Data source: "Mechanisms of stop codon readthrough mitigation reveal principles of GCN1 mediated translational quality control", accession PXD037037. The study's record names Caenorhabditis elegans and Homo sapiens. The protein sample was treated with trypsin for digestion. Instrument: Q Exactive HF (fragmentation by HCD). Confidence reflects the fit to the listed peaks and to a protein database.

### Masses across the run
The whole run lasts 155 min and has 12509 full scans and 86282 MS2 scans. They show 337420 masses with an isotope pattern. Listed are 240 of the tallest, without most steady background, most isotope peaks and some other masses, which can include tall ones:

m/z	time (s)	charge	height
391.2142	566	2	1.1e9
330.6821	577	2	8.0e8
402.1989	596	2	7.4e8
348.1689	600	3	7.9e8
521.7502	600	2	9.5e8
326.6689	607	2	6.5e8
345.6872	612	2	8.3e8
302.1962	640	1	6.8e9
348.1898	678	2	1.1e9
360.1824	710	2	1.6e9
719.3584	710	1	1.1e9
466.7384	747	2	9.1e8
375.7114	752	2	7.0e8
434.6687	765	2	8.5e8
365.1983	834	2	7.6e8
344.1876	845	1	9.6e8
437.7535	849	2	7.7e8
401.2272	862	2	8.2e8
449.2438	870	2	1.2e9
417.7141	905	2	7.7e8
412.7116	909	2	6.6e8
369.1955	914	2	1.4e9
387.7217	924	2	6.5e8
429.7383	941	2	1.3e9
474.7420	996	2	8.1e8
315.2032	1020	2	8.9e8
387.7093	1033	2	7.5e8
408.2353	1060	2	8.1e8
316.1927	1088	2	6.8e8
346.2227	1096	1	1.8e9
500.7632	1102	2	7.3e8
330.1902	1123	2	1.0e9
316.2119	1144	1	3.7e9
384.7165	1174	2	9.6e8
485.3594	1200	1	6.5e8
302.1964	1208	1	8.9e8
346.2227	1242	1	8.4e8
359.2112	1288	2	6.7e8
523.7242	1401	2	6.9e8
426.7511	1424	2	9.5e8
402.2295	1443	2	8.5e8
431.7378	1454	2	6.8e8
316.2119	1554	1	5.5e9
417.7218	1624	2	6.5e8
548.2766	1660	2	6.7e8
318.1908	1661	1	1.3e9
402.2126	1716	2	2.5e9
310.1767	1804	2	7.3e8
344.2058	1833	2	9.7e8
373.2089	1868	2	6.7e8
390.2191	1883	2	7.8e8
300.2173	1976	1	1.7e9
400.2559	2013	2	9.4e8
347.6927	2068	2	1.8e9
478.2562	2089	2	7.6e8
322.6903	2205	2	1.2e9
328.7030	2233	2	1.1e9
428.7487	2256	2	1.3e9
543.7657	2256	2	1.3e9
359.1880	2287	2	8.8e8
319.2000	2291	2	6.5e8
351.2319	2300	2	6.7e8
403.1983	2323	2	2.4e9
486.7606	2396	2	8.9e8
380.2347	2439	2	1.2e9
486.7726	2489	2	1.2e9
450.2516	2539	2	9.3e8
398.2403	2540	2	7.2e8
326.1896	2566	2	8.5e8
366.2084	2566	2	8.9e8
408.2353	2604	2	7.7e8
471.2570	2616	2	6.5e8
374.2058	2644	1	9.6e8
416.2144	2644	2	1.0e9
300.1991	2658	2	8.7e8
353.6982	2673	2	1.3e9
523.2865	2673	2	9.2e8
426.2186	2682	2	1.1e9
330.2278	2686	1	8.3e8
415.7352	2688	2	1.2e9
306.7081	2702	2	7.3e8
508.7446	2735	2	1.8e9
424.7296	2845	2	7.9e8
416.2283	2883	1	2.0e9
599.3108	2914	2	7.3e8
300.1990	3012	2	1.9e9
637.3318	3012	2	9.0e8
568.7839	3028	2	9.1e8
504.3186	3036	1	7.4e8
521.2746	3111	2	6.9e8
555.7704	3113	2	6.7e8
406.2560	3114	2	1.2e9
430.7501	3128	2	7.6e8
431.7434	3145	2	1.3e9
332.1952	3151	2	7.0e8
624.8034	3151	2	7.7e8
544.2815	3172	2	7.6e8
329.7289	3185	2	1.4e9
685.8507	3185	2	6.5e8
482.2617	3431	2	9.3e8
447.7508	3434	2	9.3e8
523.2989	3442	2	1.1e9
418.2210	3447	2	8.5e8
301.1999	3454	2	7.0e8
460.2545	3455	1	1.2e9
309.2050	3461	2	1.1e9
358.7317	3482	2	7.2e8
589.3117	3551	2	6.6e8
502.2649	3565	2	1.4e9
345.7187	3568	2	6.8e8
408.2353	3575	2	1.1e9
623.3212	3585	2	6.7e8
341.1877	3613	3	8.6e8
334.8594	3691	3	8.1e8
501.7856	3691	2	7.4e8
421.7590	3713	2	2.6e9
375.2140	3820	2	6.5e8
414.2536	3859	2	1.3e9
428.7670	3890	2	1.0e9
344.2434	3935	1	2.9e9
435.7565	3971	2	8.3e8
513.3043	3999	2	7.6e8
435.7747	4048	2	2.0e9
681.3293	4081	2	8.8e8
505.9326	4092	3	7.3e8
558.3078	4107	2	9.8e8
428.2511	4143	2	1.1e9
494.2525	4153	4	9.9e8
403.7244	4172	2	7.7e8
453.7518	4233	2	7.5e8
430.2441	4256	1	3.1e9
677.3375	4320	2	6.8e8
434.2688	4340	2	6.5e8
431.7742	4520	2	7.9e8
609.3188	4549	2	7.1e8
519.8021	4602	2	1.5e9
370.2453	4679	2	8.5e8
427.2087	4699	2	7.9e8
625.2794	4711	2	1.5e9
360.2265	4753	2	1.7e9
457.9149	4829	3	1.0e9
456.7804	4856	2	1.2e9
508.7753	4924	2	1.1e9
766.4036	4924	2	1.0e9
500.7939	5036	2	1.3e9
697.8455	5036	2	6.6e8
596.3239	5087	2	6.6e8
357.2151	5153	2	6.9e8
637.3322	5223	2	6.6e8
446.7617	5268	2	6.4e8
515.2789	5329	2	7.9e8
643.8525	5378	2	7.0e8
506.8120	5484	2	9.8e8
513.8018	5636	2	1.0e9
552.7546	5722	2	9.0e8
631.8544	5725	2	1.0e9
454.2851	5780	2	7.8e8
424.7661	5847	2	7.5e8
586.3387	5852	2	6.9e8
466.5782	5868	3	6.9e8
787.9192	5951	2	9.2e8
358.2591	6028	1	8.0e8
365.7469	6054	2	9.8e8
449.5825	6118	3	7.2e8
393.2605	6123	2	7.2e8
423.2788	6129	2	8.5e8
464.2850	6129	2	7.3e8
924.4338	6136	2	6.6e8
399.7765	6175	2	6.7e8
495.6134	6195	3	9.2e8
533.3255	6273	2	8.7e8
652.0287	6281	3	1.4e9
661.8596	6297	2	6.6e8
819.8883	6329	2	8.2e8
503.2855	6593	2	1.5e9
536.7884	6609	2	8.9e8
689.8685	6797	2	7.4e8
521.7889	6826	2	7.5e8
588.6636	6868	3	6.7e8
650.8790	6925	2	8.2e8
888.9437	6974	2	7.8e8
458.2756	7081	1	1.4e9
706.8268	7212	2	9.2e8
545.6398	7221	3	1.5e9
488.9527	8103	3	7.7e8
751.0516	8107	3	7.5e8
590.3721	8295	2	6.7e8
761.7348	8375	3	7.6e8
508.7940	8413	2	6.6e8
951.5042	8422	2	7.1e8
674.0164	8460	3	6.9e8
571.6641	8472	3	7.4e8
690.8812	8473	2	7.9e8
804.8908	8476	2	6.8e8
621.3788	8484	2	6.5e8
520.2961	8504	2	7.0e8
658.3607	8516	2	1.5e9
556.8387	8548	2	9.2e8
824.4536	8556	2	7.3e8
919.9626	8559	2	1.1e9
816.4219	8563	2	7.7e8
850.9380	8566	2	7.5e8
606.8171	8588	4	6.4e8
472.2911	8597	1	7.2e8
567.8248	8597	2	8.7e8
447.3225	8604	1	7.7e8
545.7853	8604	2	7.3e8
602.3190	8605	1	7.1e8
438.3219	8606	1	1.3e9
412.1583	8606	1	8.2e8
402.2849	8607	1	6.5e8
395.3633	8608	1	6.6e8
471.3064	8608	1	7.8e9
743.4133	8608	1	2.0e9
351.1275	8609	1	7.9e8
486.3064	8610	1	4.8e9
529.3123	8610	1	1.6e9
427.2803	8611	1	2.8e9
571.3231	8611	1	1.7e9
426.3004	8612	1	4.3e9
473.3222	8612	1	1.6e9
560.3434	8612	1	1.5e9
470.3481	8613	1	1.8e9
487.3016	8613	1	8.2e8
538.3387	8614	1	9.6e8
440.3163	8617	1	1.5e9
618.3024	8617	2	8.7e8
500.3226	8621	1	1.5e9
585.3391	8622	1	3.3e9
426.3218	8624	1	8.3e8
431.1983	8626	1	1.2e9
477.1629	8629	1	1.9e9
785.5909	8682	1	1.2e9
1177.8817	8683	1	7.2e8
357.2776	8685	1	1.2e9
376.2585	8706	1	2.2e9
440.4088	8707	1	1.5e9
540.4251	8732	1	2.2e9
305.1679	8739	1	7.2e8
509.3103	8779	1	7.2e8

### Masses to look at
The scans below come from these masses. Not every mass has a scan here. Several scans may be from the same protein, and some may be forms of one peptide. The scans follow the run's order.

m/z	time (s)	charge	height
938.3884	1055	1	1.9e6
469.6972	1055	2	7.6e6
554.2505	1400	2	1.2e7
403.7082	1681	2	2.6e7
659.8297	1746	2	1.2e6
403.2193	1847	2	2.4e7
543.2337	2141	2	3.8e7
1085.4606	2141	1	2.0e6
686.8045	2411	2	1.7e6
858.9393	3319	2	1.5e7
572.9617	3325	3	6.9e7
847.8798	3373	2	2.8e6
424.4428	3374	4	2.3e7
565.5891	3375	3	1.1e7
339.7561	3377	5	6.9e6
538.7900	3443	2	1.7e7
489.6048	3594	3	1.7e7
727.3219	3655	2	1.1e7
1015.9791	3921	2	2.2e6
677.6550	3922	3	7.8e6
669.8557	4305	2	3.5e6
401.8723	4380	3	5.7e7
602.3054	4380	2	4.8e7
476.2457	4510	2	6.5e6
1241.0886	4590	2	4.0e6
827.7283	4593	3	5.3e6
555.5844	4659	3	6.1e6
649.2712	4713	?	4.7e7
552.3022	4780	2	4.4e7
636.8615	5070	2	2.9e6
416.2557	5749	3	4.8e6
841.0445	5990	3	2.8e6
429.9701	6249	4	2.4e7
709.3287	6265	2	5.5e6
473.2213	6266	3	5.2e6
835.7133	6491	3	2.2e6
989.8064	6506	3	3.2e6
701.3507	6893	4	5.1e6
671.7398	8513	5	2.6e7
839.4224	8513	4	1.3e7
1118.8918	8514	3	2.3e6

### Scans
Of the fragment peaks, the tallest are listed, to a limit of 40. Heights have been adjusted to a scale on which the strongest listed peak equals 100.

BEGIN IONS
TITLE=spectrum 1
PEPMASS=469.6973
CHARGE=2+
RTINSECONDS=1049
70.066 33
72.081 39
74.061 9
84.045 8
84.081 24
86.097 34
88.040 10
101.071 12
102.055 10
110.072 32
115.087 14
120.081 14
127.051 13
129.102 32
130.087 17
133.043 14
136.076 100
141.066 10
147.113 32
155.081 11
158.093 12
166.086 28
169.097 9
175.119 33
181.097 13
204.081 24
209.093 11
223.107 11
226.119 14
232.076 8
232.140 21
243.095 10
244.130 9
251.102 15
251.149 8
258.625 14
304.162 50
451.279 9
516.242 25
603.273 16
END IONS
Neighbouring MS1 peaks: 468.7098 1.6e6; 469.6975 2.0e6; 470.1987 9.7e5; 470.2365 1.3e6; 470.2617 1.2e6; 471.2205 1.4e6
Peptide: GDYSPDER
Confidence: 95%
Protein: Probable 2-oxoadipate dehydrogenase complex component E1 homolog (ogdh-2, Q23629)
Fragment annotation: [(70.066, "imm. P"), (84.045, "imm. E-H2O"), (88.040, "imm. D"), (102.055, "imm. E"), (136.076, "imm. Y"), (158.093, "y1-NH3"), (175.119, "y1"), (258.625, "y4 2+"), (304.162, "y2"), (516.242, "y4"), (603.273, "y5")]

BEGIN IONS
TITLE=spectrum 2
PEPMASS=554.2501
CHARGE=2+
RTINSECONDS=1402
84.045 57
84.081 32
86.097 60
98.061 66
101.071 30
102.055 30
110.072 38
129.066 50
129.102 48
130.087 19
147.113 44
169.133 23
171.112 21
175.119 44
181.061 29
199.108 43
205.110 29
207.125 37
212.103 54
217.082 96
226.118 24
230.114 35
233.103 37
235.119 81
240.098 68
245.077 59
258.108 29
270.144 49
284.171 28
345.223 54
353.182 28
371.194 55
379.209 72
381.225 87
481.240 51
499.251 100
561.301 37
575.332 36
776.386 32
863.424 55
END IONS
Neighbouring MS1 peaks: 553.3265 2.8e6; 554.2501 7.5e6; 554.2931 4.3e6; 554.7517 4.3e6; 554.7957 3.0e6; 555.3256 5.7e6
Peptide: DESSQTDGLR
Confidence: 99%
Protein: Annexin (nex-2, Q27512)
Fragment annotation: [(84.045, "imm. E-H2O"), (86.097, "imm. L/I"), (101.071, "imm. Q"), (102.055, "imm. E"), (175.119, "y1"), (217.082, "a2"), (245.077, "b2"), (345.223, "y3"), (561.301, "y5"), (776.386, "y7"), (863.424, "y8")]

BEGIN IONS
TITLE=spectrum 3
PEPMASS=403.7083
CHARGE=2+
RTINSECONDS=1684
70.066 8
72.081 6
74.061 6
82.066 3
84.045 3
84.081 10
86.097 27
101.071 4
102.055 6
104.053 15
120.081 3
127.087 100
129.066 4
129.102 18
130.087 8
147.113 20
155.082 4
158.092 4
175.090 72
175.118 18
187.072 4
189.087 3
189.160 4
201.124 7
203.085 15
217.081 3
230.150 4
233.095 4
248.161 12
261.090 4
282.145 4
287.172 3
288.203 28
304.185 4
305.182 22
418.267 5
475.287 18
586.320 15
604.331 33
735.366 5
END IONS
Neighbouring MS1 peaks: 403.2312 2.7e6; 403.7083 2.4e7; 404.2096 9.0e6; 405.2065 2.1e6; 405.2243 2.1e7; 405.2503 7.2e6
Peptide: AMEGLGTK
Confidence: 99%
Protein: Annexin (nex-2, Q27512)
Fragment annotation: [(74.061, "imm. T"), (84.045, "imm. E-H2O"), (84.081, "imm. K-NH3"), (86.097, "imm. L/I"), (102.055, "imm. E"), (104.053, "imm. M"), (129.102, "y1-H2O"), (130.087, "y1-NH3"), (147.113, "y1"), (175.090, "a2"), (187.072, "internal EG"), (201.124, "y4-NH3 2+"), (203.085, "b2"), (230.150, "y2-H2O"), (233.095, "internal ME-CO"), (248.161, "y2"), (261.090, "internal ME"), (287.172, "y3-H2O"), (305.182, "y3"), (418.267, "y4"), (475.287, "y5"), (586.320, "y6-H2O"), (604.331, "y6"), (735.366, "y7")]

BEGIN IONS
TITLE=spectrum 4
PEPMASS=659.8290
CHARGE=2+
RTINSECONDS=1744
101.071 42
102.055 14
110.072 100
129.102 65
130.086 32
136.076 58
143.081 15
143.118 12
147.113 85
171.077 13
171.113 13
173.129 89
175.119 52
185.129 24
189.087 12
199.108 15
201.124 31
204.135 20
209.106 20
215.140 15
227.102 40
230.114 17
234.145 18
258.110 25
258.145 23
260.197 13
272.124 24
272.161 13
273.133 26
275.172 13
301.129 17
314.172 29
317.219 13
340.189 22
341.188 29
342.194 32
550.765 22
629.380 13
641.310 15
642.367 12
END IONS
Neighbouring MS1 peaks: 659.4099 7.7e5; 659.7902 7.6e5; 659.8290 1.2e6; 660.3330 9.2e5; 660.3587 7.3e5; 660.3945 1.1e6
Peptide: TVQESQELQEK
Confidence: 60%
Protein: Ig-like domain-containing protein (CELE_F21C10.7, Q19663), if the peptide is right
Fragment annotation: [(101.071, "imm. Q"), (102.055, "imm. E"), (129.102, "y1-H2O"), (130.086, "y1-NH3"), (147.113, "y1"), (173.129, "a2"), (201.124, "b2"), (258.145, "y2-H2O"), (550.765, "y9-H2O 2+")]

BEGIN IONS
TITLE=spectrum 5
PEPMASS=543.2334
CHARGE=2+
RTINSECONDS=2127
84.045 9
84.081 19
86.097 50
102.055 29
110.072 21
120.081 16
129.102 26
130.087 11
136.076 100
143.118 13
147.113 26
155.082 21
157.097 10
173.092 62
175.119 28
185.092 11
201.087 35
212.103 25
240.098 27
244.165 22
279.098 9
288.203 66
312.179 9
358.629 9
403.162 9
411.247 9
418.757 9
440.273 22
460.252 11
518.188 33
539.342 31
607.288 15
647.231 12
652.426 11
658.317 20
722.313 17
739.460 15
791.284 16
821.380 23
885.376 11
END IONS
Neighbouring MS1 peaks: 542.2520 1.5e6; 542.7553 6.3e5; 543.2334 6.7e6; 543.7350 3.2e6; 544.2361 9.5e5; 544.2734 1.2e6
Peptide: AEYDM(ox)GDIR
Confidence: 99%
Protein: Annexin (nex-2, Q27512)
Fragment annotation: [(84.045, "imm. E-H2O"), (86.097, "imm. L/I"), (102.055, "imm. E"), (136.076, "imm. Y"), (173.092, "a2"), (175.119, "y1"), (201.087, "b2"), (279.098, "internal YD"), (288.203, "y2"), (460.252, "y4"), (607.288, "y5"), (658.317, "y6-CH4SO"), (722.313, "y6"), (821.380, "y7-CH4SO"), (885.376, "y7")]

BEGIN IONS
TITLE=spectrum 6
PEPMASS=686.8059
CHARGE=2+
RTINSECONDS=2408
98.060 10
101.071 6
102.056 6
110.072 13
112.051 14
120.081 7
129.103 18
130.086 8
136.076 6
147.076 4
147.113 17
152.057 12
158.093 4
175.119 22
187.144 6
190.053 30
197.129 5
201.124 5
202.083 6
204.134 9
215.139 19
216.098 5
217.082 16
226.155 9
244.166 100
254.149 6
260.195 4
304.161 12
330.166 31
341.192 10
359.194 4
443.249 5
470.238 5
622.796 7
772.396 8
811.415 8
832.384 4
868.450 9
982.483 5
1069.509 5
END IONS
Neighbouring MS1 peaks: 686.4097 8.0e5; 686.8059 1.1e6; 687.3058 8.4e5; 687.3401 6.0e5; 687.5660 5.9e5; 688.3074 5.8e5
Peptide: (ac)-M(ox)NSNGPLMEHGK
Confidence: 99%
Protein: Histone deacetylase 1 (hda-1, O17695)
Fragment annotation: [(102.056, "imm. E"), (110.072, "imm. H"), (129.103, "y1-H2O"), (130.086, "y1-NH3"), (147.113, "y1"), (190.053, "b1"), (204.134, "y2"), (341.192, "y3"), (470.238, "y4"), (811.415, "y7"), (982.483, "y9"), (1069.509, "y10")]

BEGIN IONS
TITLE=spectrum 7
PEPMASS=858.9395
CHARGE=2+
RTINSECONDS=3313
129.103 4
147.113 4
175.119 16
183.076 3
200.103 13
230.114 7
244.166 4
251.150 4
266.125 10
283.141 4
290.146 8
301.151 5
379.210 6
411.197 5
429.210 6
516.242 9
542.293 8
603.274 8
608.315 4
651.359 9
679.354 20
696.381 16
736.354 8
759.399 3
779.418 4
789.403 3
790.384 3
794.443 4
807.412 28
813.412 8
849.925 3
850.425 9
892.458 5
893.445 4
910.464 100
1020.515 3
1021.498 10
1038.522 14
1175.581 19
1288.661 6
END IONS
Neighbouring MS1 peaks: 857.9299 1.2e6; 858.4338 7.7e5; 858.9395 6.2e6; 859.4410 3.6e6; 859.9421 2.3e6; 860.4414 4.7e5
Peptide: AQTQLHQPPISPEDR
Confidence: 99%
Protein: Copper transport protein (CELE_Y58A7A.1, D6RYD3)
Fragment annotation: [(175.119, "y1"), (183.076, "b2-NH3"), (200.103, "b2"), (230.114, "internal QT"), (251.150, "internal LH"), (266.125, "internal HQ"), (283.141, "b3-H2O"), (290.146, "y2"), (301.151, "b3"), (379.210, "internal QLH"), (411.197, "b4-H2O"), (429.210, "b4"), (516.242, "y4"), (542.293, "b5"), (603.274, "y5"), (651.359, "a6"), (679.354, "b6"), (779.418, "a7"), (789.403, "b7-H2O"), (790.384, "b7-NH3"), (807.412, "b7"), (813.412, "y7"), (849.925, "precursor-H2O 2+"), (850.425, "precursor-NH3 2+"), (892.458, "y8-H2O"), (893.445, "y8-NH3"), (910.464, "y8"), (1020.515, "y9-H2O"), (1021.498, "y9-NH3"), (1038.522, "y9"), (1175.581, "y10"), (1288.661, "y11")]

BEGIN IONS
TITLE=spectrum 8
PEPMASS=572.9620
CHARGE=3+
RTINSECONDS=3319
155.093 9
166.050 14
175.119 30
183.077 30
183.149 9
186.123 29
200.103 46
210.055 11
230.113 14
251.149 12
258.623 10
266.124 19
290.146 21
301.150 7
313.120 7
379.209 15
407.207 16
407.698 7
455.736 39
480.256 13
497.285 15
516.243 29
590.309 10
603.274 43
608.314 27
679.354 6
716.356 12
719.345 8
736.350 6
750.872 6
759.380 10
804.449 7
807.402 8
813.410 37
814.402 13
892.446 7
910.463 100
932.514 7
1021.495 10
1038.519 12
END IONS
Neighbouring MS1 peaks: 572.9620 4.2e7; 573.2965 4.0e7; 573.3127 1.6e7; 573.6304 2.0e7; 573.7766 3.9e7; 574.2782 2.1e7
The same neutral mass as scan 7, at another charge and at about the same time. The peaks in common include that scan's b7, y1, y2, y4, y5, y7, y8 and y9.
Peptide: AQTQLHQPPISPEDR
Confidence: 99%
Protein: Copper transport protein (CELE_Y58A7A.1, D6RYD3)
Fragment annotation: [(175.119, "y1"), (183.077, "b2-NH3"), (200.103, "b2"), (230.113, "internal QT"), (251.149, "internal LH"), (258.623, "y4 2+"), (266.124, "internal HQ"), (290.146, "y2"), (301.150, "b3"), (379.209, "internal QLH"), (407.207, "y7 2+"), (455.736, "y8 2+"), (480.256, "internal TQLH"), (516.243, "y4"), (603.274, "y5"), (679.354, "b6"), (716.356, "y6"), (750.872, "y13-NH3 2+"), (759.380, "y13 2+"), (807.402, "b7"), (813.410, "y7"), (814.402, "y14-H2O 2+"), (892.446, "y8-H2O"), (910.463, "y8"), (1021.495, "y9-NH3"), (1038.519, "y9")]

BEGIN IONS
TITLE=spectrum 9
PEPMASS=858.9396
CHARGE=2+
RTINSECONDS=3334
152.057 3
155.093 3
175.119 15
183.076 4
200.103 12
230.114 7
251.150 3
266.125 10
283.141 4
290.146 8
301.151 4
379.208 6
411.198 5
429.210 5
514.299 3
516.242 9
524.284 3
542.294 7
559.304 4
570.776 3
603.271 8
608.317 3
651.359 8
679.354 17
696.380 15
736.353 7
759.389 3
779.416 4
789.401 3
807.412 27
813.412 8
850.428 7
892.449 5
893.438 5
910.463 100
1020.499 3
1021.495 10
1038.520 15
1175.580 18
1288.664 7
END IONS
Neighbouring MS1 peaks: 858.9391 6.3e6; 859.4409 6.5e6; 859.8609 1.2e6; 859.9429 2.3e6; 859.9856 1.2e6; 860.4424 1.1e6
The same precursor as scan 7 and at about the same time. Recurring here: scan 7's y2, y4, y5, y7, y8, y9, y10 and y11.
Peptide: AQTQLHQPPISPEDR
Confidence: 99%
Protein: Copper transport protein (CELE_Y58A7A.1, D6RYD3)
Fragment annotation: [(175.119, "y1"), (183.076, "b2-NH3"), (200.103, "b2"), (230.114, "internal QT"), (251.150, "internal LH"), (266.125, "internal HQ"), (283.141, "b3-H2O"), (290.146, "y2"), (301.151, "b3"), (379.208, "internal QLH"), (411.198, "b4-H2O"), (429.210, "b4"), (514.299, "a5"), (516.242, "y4"), (524.284, "b5-H2O"), (542.294, "b5"), (603.271, "y5"), (651.359, "a6"), (679.354, "b6"), (759.389, "y13 2+"), (779.416, "a7"), (789.401, "b7-H2O"), (807.412, "b7"), (813.412, "y7"), (850.428, "precursor-NH3 2+"), (892.449, "y8-H2O"), (893.438, "y8-NH3"), (910.463, "y8"), (1021.495, "y9-NH3"), (1038.520, "y9"), (1175.580, "y10"), (1288.664, "y11")]

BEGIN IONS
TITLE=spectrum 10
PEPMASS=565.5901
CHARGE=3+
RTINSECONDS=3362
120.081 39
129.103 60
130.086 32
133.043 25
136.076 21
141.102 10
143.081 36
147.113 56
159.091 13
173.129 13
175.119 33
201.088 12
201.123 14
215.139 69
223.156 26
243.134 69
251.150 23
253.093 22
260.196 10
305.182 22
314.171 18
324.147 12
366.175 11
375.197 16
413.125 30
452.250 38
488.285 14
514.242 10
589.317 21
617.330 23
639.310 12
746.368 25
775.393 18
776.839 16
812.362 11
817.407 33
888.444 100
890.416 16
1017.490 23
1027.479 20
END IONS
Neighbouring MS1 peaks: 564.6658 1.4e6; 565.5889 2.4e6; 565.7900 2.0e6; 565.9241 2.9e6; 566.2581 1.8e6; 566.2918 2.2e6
Peptide: AAC(cam)DHIHDWHFGTK
Confidence: 99%
Protein: Malate dehydrogenase, cytoplasmic (mdh-1, Q9UAV5)
Fragment annotation: [(120.081, "imm. F"), (129.103, "y1-H2O"), (130.086, "y1-NH3"), (133.043, "imm. C(cam)"), (143.081, "b2"), (147.113, "y1"), (159.091, "imm. W"), (305.182, "y3"), (366.175, "internal DHI"), (413.125, "internal C(cam)DH"), (452.250, "y4"), (514.242, "y8 2+"), (639.310, "y10 2+"), (775.393, "y6"), (776.839, "y12 2+"), (812.362, "y13 2+"), (890.416, "y7"), (1027.479, "y8")]
Looks chimeric with: IEAAEEIAER (2+), giving y1 175.119, b2 243.134, b3 314.171, y3 375.197, y4 488.285, y5 617.330, y6 746.368, y7 817.407, y8 888.444, y9 1017.490

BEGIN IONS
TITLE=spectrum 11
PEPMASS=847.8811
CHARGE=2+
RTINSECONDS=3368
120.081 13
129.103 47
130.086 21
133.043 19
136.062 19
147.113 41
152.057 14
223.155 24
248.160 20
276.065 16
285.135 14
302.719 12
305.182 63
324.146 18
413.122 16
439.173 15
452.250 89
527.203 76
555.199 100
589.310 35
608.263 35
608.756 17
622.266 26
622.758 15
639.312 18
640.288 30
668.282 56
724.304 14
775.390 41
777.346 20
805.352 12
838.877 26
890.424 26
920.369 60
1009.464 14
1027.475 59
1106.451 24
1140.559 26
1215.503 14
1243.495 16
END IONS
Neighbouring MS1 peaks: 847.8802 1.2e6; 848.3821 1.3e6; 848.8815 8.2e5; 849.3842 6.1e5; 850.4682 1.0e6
The same neutral mass as scan 10, at another charge and at about the same time. Recurring here: scan 10's y1, y3, y4, y6, y7, y8 and y10 2+.
Peptide: AAC(cam)DHIHDWHFGTK
Confidence: 99%
Protein: Malate dehydrogenase, cytoplasmic (mdh-1, Q9UAV5)
Fragment annotation: [(120.081, "imm. F"), (129.103, "y1-H2O"), (130.086, "y1-NH3"), (133.043, "imm. C(cam)"), (147.113, "y1"), (248.160, "y2"), (276.065, "internal C(cam)D"), (285.135, "internal HF"), (305.182, "y3"), (324.146, "internal WH"), (413.122, "internal C(cam)DH"), (439.173, "internal HDW"), (452.250, "y4"), (527.203, "a5"), (555.199, "b5"), (589.310, "y5"), (639.312, "y10 2+"), (640.288, "a6"), (668.282, "b6"), (724.304, "b12 2+"), (775.390, "y6"), (838.877, "precursor-H2O 2+"), (890.424, "y7"), (920.369, "b8"), (1009.464, "y8-H2O"), (1027.475, "y8"), (1106.451, "b9"), (1140.559, "y9")]

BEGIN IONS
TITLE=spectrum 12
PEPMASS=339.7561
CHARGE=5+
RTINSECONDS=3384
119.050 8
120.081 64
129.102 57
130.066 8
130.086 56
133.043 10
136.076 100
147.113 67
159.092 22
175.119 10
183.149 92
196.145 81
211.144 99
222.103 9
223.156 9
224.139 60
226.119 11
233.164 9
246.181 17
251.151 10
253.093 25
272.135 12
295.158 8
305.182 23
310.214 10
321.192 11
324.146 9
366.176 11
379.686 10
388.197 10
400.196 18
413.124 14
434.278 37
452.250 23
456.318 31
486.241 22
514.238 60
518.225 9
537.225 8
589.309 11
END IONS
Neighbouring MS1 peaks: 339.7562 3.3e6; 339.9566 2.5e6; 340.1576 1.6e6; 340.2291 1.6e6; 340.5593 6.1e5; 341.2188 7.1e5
The same neutral mass as scan 11, at another charge and at about the same time. Shared peaks include scan 11's y1, y3, y4 and y5.
Peptide: AAC(cam)DHIHDWHFGTK
Confidence: 99%
Protein: Malate dehydrogenase, cytoplasmic (mdh-1, Q9UAV5)
Fragment annotation: [(120.081, "imm. F"), (129.102, "y1-H2O"), (130.086, "y1-NH3"), (133.043, "imm. C(cam)"), (147.113, "y1"), (159.092, "imm. W"), (295.158, "y5 2+"), (305.182, "y3"), (366.176, "internal DHI"), (379.686, "y6-NH3 2+"), (388.197, "y6 2+"), (413.124, "internal C(cam)DH"), (452.250, "y4"), (514.238, "y8 2+"), (518.225, "y12 3+"), (589.309, "y5")]

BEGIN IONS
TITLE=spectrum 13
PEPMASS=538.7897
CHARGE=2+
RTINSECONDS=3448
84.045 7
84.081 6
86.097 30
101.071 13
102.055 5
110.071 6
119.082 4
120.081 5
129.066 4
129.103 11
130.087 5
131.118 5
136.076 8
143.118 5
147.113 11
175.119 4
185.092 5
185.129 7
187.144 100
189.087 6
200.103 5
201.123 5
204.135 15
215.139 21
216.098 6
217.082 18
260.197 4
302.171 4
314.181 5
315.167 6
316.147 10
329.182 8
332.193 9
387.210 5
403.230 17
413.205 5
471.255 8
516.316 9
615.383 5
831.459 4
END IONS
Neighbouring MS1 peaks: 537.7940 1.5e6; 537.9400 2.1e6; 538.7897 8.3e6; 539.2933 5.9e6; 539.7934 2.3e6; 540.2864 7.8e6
Peptide: VSAAGSEAKTR
Confidence: 55%
Could also be: TDLDNSIGIK with an M+1 precursor (10%)
Another sequence also explains some of the peaks.
Protein: Neuron navigator 2 (NAV2, Q8IVL1, Homo sapiens), if the peptide is right
Fragment annotation, assuming the first: [(84.045, "imm. E-H2O"), (84.081, "imm. K-NH3"), (102.055, "imm. E"), (175.119, "y1"), (329.182, "b4")]

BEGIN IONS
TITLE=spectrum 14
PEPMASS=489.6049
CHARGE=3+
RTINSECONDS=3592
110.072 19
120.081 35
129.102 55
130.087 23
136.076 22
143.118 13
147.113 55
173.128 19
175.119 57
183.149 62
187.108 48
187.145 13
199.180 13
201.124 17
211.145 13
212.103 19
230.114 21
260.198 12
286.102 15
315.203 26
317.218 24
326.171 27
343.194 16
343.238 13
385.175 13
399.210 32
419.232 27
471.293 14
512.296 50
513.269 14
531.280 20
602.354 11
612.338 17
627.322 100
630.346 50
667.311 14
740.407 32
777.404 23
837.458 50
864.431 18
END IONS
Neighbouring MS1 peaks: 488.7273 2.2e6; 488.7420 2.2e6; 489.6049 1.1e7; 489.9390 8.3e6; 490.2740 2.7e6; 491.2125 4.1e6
Peptide: KVDSTVPIDISHR
Confidence: 99%
Protein: Probable 2-oxoadipate dehydrogenase complex component E1 homolog (ogdh-2, Q23629)
Fragment annotation: [(110.072, "imm. H"), (173.128, "internal TV-CO"), (175.119, "y1"), (201.124, "internal TV"), (211.145, "b2-NH3"), (315.203, "a3"), (326.171, "b3-NH3"), (343.194, "b3"), (399.210, "y3"), (419.232, "y7 2+"), (512.296, "y4"), (513.269, "b5-H2O"), (531.280, "b5"), (602.354, "a6"), (612.338, "b6-H2O"), (627.322, "y5"), (630.346, "b6"), (740.407, "y6"), (837.458, "y7")]

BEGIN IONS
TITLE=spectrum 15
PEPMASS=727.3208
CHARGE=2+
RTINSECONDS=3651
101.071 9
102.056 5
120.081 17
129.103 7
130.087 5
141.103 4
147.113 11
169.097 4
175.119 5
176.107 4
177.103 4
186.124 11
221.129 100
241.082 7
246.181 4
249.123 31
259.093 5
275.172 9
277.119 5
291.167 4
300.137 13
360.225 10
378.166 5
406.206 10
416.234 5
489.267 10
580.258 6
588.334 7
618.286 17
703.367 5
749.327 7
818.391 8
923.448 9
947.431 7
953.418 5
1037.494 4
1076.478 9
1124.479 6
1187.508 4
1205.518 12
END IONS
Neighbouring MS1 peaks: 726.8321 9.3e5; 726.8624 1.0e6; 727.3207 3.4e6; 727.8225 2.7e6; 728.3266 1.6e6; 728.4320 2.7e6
Peptide: TFEEEDDVENVK
Confidence: 99%
Protein: EF-hand domain-containing protein (CELE_W09G12.7, O45198)
Fragment annotation: [(102.056, "imm. E"), (120.081, "imm. F"), (129.103, "y1-H2O"), (130.087, "y1-NH3"), (147.113, "y1"), (221.129, "a2"), (241.082, "internal EE-H2O"), (246.181, "y2"), (249.123, "b2"), (259.093, "internal EE"), (277.119, "internal FE"), (360.225, "y3"), (378.166, "b3"), (489.267, "y4"), (588.334, "y5"), (703.367, "y6"), (818.391, "y7"), (947.431, "y8"), (1076.478, "y9"), (1187.508, "y10-H2O"), (1205.518, "y10")]

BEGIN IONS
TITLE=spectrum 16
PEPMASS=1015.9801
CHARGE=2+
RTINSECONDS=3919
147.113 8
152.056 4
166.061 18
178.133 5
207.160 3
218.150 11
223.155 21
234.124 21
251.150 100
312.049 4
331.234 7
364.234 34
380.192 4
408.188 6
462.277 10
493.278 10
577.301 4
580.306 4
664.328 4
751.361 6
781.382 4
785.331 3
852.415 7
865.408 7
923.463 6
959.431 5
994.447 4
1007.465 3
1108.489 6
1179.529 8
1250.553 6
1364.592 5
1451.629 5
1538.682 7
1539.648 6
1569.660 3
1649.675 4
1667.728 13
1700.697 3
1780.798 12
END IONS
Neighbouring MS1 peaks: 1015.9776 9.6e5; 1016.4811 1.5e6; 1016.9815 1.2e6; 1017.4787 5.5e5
Peptide: LHIESSNAANENSSDMLAK
Confidence: 99%
Protein: Histone deacetylase 1 (hda-1, O17695)
Fragment annotation: [(147.113, "y1"), (218.150, "y2"), (223.155, "a2"), (251.150, "b2"), (331.234, "y3"), (364.234, "b3"), (380.192, "internal HIE"), (462.277, "y4"), (493.278, "b4"), (577.301, "y5"), (580.306, "b5"), (664.328, "y6"), (751.361, "y7"), (781.382, "b7"), (785.331, "b15 2+"), (852.415, "b8"), (865.408, "y8"), (923.463, "b9"), (959.431, "y18 2+"), (994.447, "y9"), (1007.465, "precursor-NH3 2+"), (1108.489, "y10"), (1179.529, "y11"), (1250.553, "y12"), (1364.592, "y13"), (1451.629, "y14"), (1538.682, "y15"), (1569.660, "b15"), (1649.675, "y16-H2O"), (1667.728, "y16"), (1700.697, "b16"), (1780.798, "y17")]

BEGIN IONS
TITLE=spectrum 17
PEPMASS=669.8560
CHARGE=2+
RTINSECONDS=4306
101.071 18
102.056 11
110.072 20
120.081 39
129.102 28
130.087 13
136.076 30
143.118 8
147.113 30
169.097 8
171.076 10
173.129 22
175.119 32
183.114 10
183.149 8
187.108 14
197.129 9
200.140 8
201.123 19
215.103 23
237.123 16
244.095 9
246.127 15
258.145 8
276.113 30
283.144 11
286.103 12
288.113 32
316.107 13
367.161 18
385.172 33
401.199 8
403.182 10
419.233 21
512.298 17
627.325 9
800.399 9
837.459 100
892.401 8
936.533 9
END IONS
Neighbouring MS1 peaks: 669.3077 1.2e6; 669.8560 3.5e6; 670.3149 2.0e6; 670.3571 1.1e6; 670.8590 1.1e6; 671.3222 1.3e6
Relative to scan 14, the neutral mass is about 128.10 Da lighter. Shared peaks include scan 14's y1, y4, y5, y7 and y7 2+. Moved by the same mass: that scan's b3 to 215.103 (b2 here), b5 to 403.182 (b4 here).
Peptide: VDSTVPIDISHR
Confidence: 99%
Protein: Probable 2-oxoadipate dehydrogenase complex component E1 homolog (ogdh-2, Q23629)
Fragment annotation: [(110.072, "imm. H"), (175.119, "y1"), (187.108, "a2"), (215.103, "b2"), (385.172, "b4-H2O"), (403.182, "b4"), (419.233, "y7 2+"), (512.298, "y4"), (627.325, "y5"), (837.459, "y7"), (936.533, "y8")]

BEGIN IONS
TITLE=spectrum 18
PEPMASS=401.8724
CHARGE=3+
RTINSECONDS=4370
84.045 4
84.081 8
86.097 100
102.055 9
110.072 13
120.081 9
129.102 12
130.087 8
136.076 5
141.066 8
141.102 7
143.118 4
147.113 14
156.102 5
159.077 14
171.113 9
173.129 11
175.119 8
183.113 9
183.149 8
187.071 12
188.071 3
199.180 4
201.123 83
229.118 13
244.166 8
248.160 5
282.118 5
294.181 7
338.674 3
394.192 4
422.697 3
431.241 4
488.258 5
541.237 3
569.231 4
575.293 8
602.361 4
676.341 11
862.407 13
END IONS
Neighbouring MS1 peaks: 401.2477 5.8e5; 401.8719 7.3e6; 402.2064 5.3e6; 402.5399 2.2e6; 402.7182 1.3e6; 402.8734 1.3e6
Peptide: DLIGETSGHFK
Confidence: 99%
Protein: Annexin (nex-2, Q27512)
Fragment annotation: [(84.045, "imm. E-H2O"), (84.081, "imm. K-NH3"), (86.097, "imm. L/I"), (102.055, "imm. E"), (110.072, "imm. H"), (120.081, "imm. F"), (129.102, "y1-H2O"), (130.087, "y1-NH3"), (143.118, "internal IG-CO"), (147.113, "y1"), (159.077, "internal GE-CO"), (171.113, "internal IG"), (187.071, "internal GE"), (201.123, "a2"), (229.118, "b2"), (282.118, "internal SGH"), (294.181, "y2"), (338.674, "y6 2+"), (394.192, "y7-H2O 2+"), (422.697, "y8-H2O 2+"), (431.241, "y3"), (488.258, "y4"), (575.293, "y5"), (676.341, "y6"), (862.407, "y8")]

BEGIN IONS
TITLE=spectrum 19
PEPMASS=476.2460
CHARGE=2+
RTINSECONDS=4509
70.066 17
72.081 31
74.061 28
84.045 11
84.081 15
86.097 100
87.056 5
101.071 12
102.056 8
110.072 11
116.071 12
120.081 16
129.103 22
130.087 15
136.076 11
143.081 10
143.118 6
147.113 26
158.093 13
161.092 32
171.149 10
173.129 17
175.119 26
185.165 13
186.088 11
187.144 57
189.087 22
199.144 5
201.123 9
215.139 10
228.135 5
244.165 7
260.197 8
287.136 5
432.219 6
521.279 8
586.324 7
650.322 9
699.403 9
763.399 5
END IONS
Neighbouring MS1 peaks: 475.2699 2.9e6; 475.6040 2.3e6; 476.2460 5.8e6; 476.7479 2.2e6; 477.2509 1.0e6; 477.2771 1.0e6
Peptide: TSLENM(ox)IK
Confidence: 99%
Protein: Annexin (nex-2, Q27512)
Fragment annotation: [(74.061, "a1"), (84.045, "imm. E-H2O"), (84.081, "imm. K-NH3"), (86.097, "imm. L/I"), (87.056, "imm. N"), (102.056, "imm. E"), (129.103, "y1-H2O"), (130.087, "y1-NH3"), (147.113, "y1"), (161.092, "a2"), (189.087, "b2"), (260.197, "y2"), (521.279, "y4"), (586.324, "y5-CH4SO"), (650.322, "y5"), (699.403, "y6-CH4SO"), (763.399, "y6")]

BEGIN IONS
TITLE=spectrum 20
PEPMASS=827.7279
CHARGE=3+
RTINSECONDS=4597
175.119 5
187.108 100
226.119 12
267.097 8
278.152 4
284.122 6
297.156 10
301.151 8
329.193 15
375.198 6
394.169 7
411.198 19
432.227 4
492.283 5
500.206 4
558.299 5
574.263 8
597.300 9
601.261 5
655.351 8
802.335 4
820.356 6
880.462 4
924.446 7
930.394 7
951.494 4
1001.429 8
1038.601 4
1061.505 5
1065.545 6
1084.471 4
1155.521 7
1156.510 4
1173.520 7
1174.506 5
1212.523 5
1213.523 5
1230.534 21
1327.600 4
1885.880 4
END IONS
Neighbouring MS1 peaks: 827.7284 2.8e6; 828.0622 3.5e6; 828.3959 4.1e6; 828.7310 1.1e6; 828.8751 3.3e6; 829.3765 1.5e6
Peptide: TSSSHTSNQATAGPPPTVYPAGANPA
Confidence: 90%
Protein: MARVEL domain-containing protein (C18E9.9, Q18089)
Fragment annotation: [(187.108, "y2"), (226.119, "internal AGP"), (284.122, "y3-NH3"), (297.156, "internal PAGA"), (301.151, "y3"), (411.198, "internal PAGAN"), (492.283, "internal PPPTV"), (500.206, "b5"), (597.300, "y7"), (601.261, "b6"), (802.335, "b8"), (930.394, "b9"), (1001.429, "b10"), (1084.471, "b11-H2O"), (1173.520, "b12"), (1212.523, "b13-H2O"), (1213.523, "b13-H2O isotope"), (1230.534, "b13"), (1327.600, "b14")]

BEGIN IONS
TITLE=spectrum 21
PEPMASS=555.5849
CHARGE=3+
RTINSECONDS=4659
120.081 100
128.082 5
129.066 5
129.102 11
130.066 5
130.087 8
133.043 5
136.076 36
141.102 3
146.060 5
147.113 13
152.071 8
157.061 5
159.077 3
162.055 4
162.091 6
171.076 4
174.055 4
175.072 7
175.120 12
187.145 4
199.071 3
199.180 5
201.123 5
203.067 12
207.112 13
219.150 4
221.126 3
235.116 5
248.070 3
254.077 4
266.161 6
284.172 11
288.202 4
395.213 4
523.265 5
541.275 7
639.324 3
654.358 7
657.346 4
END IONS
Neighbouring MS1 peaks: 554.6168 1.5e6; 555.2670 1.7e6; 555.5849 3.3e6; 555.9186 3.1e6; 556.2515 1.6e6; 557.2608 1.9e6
Peptide: unassigned

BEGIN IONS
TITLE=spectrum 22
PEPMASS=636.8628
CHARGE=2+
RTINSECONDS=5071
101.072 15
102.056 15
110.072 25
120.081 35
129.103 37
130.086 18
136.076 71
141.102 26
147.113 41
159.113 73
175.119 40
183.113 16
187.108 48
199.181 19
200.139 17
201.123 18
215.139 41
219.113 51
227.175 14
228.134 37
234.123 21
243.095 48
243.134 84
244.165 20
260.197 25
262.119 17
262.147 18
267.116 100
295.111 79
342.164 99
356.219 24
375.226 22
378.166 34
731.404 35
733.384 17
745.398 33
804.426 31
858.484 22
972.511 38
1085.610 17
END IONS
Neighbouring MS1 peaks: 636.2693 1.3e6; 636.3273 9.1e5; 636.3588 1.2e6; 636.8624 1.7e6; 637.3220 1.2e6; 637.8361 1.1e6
Peptide: LELLASSQNAVK
Confidence: 90%
Protein: Carbohydrate kinase PfkB domain-containing protein (CELE_T24C12.3, Q22721)
Fragment annotation: [(101.072, "imm. Q"), (102.056, "imm. E"), (129.103, "y1-H2O"), (130.086, "y1-NH3"), (147.113, "y1"), (215.139, "a2"), (243.134, "b2"), (356.219, "b3"), (733.384, "y7"), (804.426, "y8")]

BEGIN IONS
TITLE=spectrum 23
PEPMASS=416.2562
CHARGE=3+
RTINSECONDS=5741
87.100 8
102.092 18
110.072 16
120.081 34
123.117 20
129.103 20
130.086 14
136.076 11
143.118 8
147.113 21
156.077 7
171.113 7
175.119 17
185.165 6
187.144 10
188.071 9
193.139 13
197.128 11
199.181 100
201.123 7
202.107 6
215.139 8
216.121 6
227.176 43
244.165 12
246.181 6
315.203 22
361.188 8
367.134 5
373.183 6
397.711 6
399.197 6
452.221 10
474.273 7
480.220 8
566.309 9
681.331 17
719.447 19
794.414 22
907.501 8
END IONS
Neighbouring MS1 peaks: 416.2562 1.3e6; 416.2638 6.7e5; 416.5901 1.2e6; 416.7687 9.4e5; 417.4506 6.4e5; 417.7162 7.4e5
Peptide: ILLLLDNHPAK
Confidence: 99%
Protein: SWI/SNF chromatin-remodeling accessory subunit 2 (swsn-2.2, O02101)
Fragment annotation: [(110.072, "imm. H"), (129.103, "y1-H2O"), (130.086, "y1-NH3"), (147.113, "y1"), (199.181, "a2"), (201.123, "y2-NH3"), (227.176, "b2"), (315.203, "y3"), (367.134, "internal DNH"), (397.711, "y7 2+"), (480.220, "internal LDNH"), (566.309, "y5"), (681.331, "y6"), (794.414, "y7"), (907.501, "y8")]

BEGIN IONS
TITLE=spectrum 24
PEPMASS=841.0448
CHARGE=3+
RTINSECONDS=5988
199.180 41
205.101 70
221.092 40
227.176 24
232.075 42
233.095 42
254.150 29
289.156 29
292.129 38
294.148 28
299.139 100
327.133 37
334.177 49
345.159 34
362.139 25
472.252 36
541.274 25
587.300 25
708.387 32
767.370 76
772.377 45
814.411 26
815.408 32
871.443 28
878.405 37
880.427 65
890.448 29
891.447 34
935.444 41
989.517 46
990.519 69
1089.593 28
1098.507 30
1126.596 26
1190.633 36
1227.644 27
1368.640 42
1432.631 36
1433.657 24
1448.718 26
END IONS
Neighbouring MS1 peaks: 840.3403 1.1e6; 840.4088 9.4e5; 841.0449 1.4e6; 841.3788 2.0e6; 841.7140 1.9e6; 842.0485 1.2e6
Peptide: VAYYYDSNIGNYYYGQGHVM(ox)K
Confidence: 90%
Protein: Histone deacetylase 1 (hda-1, O17695)
Fragment annotation: [(294.148, "y2"), (334.177, "b3"), (587.300, "y5"), (772.377, "y7"), (871.443, "y8-CH4SO"), (935.444, "y8"), (1098.507, "y9"), (1368.640, "y12-CH4SO"), (1432.631, "y12")]

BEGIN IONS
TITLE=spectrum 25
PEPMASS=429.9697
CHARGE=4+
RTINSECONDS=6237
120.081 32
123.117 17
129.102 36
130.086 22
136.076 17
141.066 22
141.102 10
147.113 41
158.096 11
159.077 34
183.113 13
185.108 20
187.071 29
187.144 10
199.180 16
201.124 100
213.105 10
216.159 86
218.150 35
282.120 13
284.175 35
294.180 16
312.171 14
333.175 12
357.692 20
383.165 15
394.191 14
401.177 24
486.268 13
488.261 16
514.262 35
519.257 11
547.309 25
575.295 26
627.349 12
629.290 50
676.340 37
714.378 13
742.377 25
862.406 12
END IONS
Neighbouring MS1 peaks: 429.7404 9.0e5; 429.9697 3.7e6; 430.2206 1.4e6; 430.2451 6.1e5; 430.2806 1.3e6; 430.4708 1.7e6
Against scan 18, the neutral mass is about 513.25 Da heavier. The peaks in common include scan 18's y1, y2, y4, y5, y6 and y8. Moved by the same mass: that scan's b2 to 742.377 (b6 here).
Peptide: DLERDLIGETSGHFK
Confidence: 99%
Protein: Annexin (nex-2, Q27512)
Fragment annotation: [(120.081, "imm. F"), (129.102, "y1-H2O"), (130.086, "y1-NH3"), (147.113, "y1"), (159.077, "internal GE-CO"), (187.071, "internal GE"), (201.124, "a2"), (282.120, "internal SGH"), (294.180, "y2"), (383.165, "internal TSGH"), (394.191, "y7-H2O 2+"), (401.177, "internal ERD"), (486.268, "a4"), (488.261, "y4"), (514.262, "b4"), (575.295, "y5"), (629.290, "b5"), (676.340, "y6"), (714.378, "a6"), (742.377, "b6"), (862.406, "y8")]

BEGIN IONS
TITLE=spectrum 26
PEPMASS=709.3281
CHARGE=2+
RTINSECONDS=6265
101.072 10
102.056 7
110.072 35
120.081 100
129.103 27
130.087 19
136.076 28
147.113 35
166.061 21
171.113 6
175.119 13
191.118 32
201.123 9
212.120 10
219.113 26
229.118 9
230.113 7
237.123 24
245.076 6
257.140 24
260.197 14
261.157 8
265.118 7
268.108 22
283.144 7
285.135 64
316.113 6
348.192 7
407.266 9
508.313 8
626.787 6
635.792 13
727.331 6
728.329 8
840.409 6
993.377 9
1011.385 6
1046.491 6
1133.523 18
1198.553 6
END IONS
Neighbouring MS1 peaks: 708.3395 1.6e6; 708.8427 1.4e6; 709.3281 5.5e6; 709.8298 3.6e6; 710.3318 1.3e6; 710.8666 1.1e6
Peptide: FHSDEYMTFLK
Confidence: 99%
Protein: Histone deacetylase 1 (hda-1, O17695)
Fragment annotation: [(102.056, "imm. E"), (110.072, "imm. H"), (120.081, "imm. F"), (129.103, "y1-H2O"), (130.087, "y1-NH3"), (136.076, "imm. Y"), (147.113, "y1"), (245.076, "internal DE"), (257.140, "a2"), (260.197, "y2"), (285.135, "b2"), (407.266, "y3"), (508.313, "y4"), (626.787, "y10-H2O 2+"), (635.792, "y10 2+"), (993.377, "b8-H2O"), (1011.385, "b8"), (1046.491, "y8"), (1133.523, "y9")]

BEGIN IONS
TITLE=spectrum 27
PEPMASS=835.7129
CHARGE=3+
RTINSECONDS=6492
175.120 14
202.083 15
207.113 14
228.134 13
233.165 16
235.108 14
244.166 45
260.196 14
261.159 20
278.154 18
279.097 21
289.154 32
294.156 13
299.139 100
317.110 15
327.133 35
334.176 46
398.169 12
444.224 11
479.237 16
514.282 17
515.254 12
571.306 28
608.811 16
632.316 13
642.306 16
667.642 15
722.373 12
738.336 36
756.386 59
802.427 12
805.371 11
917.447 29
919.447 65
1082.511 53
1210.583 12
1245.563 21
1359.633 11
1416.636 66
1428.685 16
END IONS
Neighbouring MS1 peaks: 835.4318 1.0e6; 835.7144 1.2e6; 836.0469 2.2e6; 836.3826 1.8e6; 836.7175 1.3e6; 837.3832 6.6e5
Against scan 24, the neutral mass is about 16.00 Da lighter. Shared peaks include that scan's b3. Moved by the same mass: that scan's y2 to 278.154, y5 to 571.306, y7 to 756.386, y8 to 919.447, y9 to 1082.511.
Peptide: VAYYYDSNIGNYYYGQGHVMK
Confidence: 99%
Protein: Histone deacetylase 1 (hda-1, O17695)
Fragment annotation: [(278.154, "y2"), (294.156, "internal GHV"), (317.110, "internal DSN"), (334.176, "b3"), (479.237, "b4-H2O"), (514.282, "y4"), (571.306, "y5"), (756.386, "y7"), (919.447, "y8"), (1082.511, "y9"), (1245.563, "y10"), (1359.633, "y11"), (1416.636, "y12")]

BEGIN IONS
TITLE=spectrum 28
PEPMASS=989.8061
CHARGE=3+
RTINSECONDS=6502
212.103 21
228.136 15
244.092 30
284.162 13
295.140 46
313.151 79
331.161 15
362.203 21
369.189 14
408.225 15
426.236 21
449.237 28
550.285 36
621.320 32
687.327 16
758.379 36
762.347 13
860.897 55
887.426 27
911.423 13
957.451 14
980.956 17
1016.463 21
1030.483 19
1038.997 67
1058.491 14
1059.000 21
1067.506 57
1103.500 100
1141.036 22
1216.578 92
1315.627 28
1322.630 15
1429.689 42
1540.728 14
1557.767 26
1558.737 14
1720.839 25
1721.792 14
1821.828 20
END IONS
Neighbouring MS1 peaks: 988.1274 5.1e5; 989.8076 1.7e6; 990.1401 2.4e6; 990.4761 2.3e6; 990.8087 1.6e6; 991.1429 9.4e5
Peptide: AASTINEFGPGTTYQNVISEEHATSSQK
Confidence: 99%
Protein: Probable 2-oxoadipate dehydrogenase complex component E1 homolog (ogdh-2, Q23629)
Fragment annotation: [(212.103, "b3-H2O"), (228.136, "internal IN"), (244.092, "internal NE"), (313.151, "b4-H2O"), (331.161, "b4"), (362.203, "y3"), (426.236, "b5-H2O"), (449.237, "y4"), (550.285, "y5"), (621.320, "y6"), (687.327, "b7"), (758.379, "y7"), (860.897, "y15 2+"), (887.426, "y8"), (911.423, "y16 2+"), (1016.463, "y9"), (1030.483, "y19-NH3 2+"), (1038.997, "y19 2+"), (1058.491, "y20-H2O 2+"), (1059.000, "y20-NH3 2+"), (1067.506, "y20 2+"), (1103.500, "y10"), (1141.036, "y21 2+"), (1216.578, "y11"), (1315.627, "y12"), (1429.689, "y13"), (1540.728, "y14-NH3"), (1557.767, "y14"), (1720.839, "y15"), (1821.828, "y16")]

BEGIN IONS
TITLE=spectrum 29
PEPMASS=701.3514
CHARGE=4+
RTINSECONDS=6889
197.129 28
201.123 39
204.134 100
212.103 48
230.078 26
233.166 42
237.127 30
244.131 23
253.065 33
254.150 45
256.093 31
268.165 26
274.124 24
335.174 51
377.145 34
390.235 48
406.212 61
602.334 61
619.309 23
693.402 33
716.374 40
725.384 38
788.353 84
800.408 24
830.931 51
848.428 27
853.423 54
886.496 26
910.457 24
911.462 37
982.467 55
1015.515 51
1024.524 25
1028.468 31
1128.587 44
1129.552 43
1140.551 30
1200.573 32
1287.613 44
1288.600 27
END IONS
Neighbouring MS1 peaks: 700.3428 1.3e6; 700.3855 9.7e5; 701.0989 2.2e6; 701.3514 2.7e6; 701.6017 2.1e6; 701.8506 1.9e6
Peptide: GSEGNVHVTM(ox)LPNPSHLEAVNPVAMGK with an M+1 precursor
Confidence: 85%
Protein: Probable 2-oxoadipate dehydrogenase complex component E1 homolog (ogdh-2, Q23629)
Fragment annotation: [(204.134, "y2"), (256.093, "b3-H2O"), (268.165, "internal PVA"), (335.174, "y3"), (406.212, "y4"), (602.334, "y6"), (716.374, "y7"), (725.384, "y14 2+"), (830.931, "y16 2+"), (886.496, "y9"), (1015.515, "y10"), (1128.587, "y11"), (1129.552, "y21 2+"), (1140.551, "b22-NH3 2+")]

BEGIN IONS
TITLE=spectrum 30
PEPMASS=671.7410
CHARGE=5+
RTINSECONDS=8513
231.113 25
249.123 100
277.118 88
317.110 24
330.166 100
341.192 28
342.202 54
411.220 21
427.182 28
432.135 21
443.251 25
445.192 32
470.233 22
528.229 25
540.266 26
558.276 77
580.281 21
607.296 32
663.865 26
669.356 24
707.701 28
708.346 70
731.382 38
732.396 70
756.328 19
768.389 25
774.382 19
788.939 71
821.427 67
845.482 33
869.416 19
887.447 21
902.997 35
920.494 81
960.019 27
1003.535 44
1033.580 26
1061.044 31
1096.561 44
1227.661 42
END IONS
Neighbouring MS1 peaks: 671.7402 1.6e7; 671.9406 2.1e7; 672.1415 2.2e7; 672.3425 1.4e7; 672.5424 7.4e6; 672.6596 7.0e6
Peptide: TDIIDLSEFEADSNDILHVGHIVLTHEGHK
Confidence: 99%
Protein: TransThyretin-Related family domain (ttr-34, A3FPK9)
Fragment annotation: [(249.123, "internal EF-CO"), (277.118, "internal EF"), (317.110, "internal DSN"), (330.166, "b3"), (341.192, "y3"), (342.202, "internal DII"), (411.220, "y7 2+"), (432.135, "internal DSND"), (443.251, "b4"), (445.192, "internal DLSE"), (470.233, "y4"), (540.266, "b5-H2O"), (558.276, "b5"), (607.296, "y5"), (663.865, "y12 2+"), (669.356, "y18 3+"), (707.701, "y19 3+"), (708.346, "y6"), (731.382, "y20 3+"), (732.396, "y13 2+"), (774.382, "y21 3+"), (788.939, "y14 2+"), (821.427, "y7"), (845.482, "y15 2+"), (869.416, "b8-H2O"), (887.447, "b8"), (902.997, "y16 2+"), (920.494, "y8"), (960.019, "y17 2+"), (1003.535, "y18 2+"), (1033.580, "y9"), (1061.044, "y19 2+"), (1096.561, "y20 2+"), (1227.661, "y11")]

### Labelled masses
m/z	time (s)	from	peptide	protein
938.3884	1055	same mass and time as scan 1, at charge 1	GDYSPDER	ogdh-2
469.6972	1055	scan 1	GDYSPDER	ogdh-2
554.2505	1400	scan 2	DESSQTDGLR	nex-2
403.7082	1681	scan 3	AMEGLGTK	nex-2
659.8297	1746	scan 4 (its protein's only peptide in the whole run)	TVQESQELQEK (uncertain)	Ig-like domain-containing protein (Q19663), if the peptide is right (rests on one peptide)
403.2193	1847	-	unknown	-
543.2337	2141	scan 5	AEYDM(ox)GDIR	nex-2
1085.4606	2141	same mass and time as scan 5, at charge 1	AEYDM(ox)GDIR	nex-2
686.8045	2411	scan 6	(ac)-M(ox)NSNGPLMEHGK	hda-1
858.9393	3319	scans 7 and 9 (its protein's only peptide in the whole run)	AQTQLHQPPISPEDR	Copper transport protein (D6RYD3) (rests on one peptide)
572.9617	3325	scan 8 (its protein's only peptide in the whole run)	AQTQLHQPPISPEDR	Copper transport protein (D6RYD3) (rests on one peptide)
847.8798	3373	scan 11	AAC(cam)DHIHDWHFGTK	mdh-1
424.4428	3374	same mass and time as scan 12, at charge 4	AAC(cam)DHIHDWHFGTK	mdh-1
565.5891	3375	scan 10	AAC(cam)DHIHDWHFGTK	mdh-1
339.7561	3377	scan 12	AAC(cam)DHIHDWHFGTK	mdh-1
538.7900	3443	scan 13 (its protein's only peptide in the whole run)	VSAAGSEAKTR (uncertain)	NAV2, if the peptide is right (rests on one peptide)
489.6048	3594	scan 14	KVDSTVPIDISHR	ogdh-2
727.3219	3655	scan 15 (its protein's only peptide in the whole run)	TFEEEDDVENVK	EF-hand domain-containing protein (O45198) (rests on one peptide)
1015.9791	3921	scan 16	LHIESSNAANENSSDMLAK	hda-1
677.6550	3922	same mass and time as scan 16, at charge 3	LHIESSNAANENSSDMLAK	hda-1
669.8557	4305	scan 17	VDSTVPIDISHR	ogdh-2
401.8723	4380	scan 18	DLIGETSGHFK	nex-2
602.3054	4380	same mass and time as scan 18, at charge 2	DLIGETSGHFK	nex-2
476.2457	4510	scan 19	TSLENM(ox)IK	nex-2
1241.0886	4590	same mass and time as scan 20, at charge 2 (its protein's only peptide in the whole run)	TSSSHTSNQATAGPPPTVYPAGANPA	C18E9.9 (rests on one peptide)
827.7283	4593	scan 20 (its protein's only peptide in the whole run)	TSSSHTSNQATAGPPPTVYPAGANPA	C18E9.9 (rests on one peptide)
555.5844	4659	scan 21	unknown	-
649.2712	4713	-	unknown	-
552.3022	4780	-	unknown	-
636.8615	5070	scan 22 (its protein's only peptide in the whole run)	LELLASSQNAVK	Carbohydrate kinase PfkB domain-containing protein (Q22721) (rests on one peptide)
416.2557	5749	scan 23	ILLLLDNHPAK	swsn-2.2
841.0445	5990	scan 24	VAYYYDSNIGNYYYGQGHVM(ox)K	hda-1
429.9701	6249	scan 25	DLERDLIGETSGHFK	nex-2
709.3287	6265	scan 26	FHSDEYMTFLK	hda-1
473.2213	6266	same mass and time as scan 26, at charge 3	FHSDEYMTFLK	hda-1
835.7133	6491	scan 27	VAYYYDSNIGNYYYGQGHVMK	hda-1
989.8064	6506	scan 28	AASTINEFGPGTTYQNVISEEHATSSQK	ogdh-2
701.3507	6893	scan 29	GSEGNVHVTM(ox)LPNPSHLEAVNPVAMGK with an M+1 precursor	ogdh-2
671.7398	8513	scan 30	TDIIDLSEFEADSNDILHVGHIVLTHEGHK	ttr-34
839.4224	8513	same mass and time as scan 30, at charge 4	TDIIDLSEFEADSNDILHVGHIVLTHEGHK	ttr-34
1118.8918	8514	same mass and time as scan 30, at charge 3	TDIIDLSEFEADSNDILHVGHIVLTHEGHK	ttr-34

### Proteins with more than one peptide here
- Scans 1, 14, 17, 28 and 29: 5 peptides of Probable 2-oxoadipate dehydrogenase complex component E1 homolog (ogdh-2, Q23629). These scans cover residues 263-289, 300-307, 484-496 and 767-794 of its 911 residues.
- Scans 2, 3, 5, 18, 19 and 25: 6 peptides of Annexin (nex-2, Q27512). These scans cover residues 275-282, 312-326, 338-347, 453-461 and 470-477 of its 497 residues.
- Scans 6, 16, 24, 26 and 27: 4 peptides of Histone deacetylase 1 (hda-1, O17695). These scans cover residues 1-12, 15-35, 71-81 and 347-365 of its 461 residues.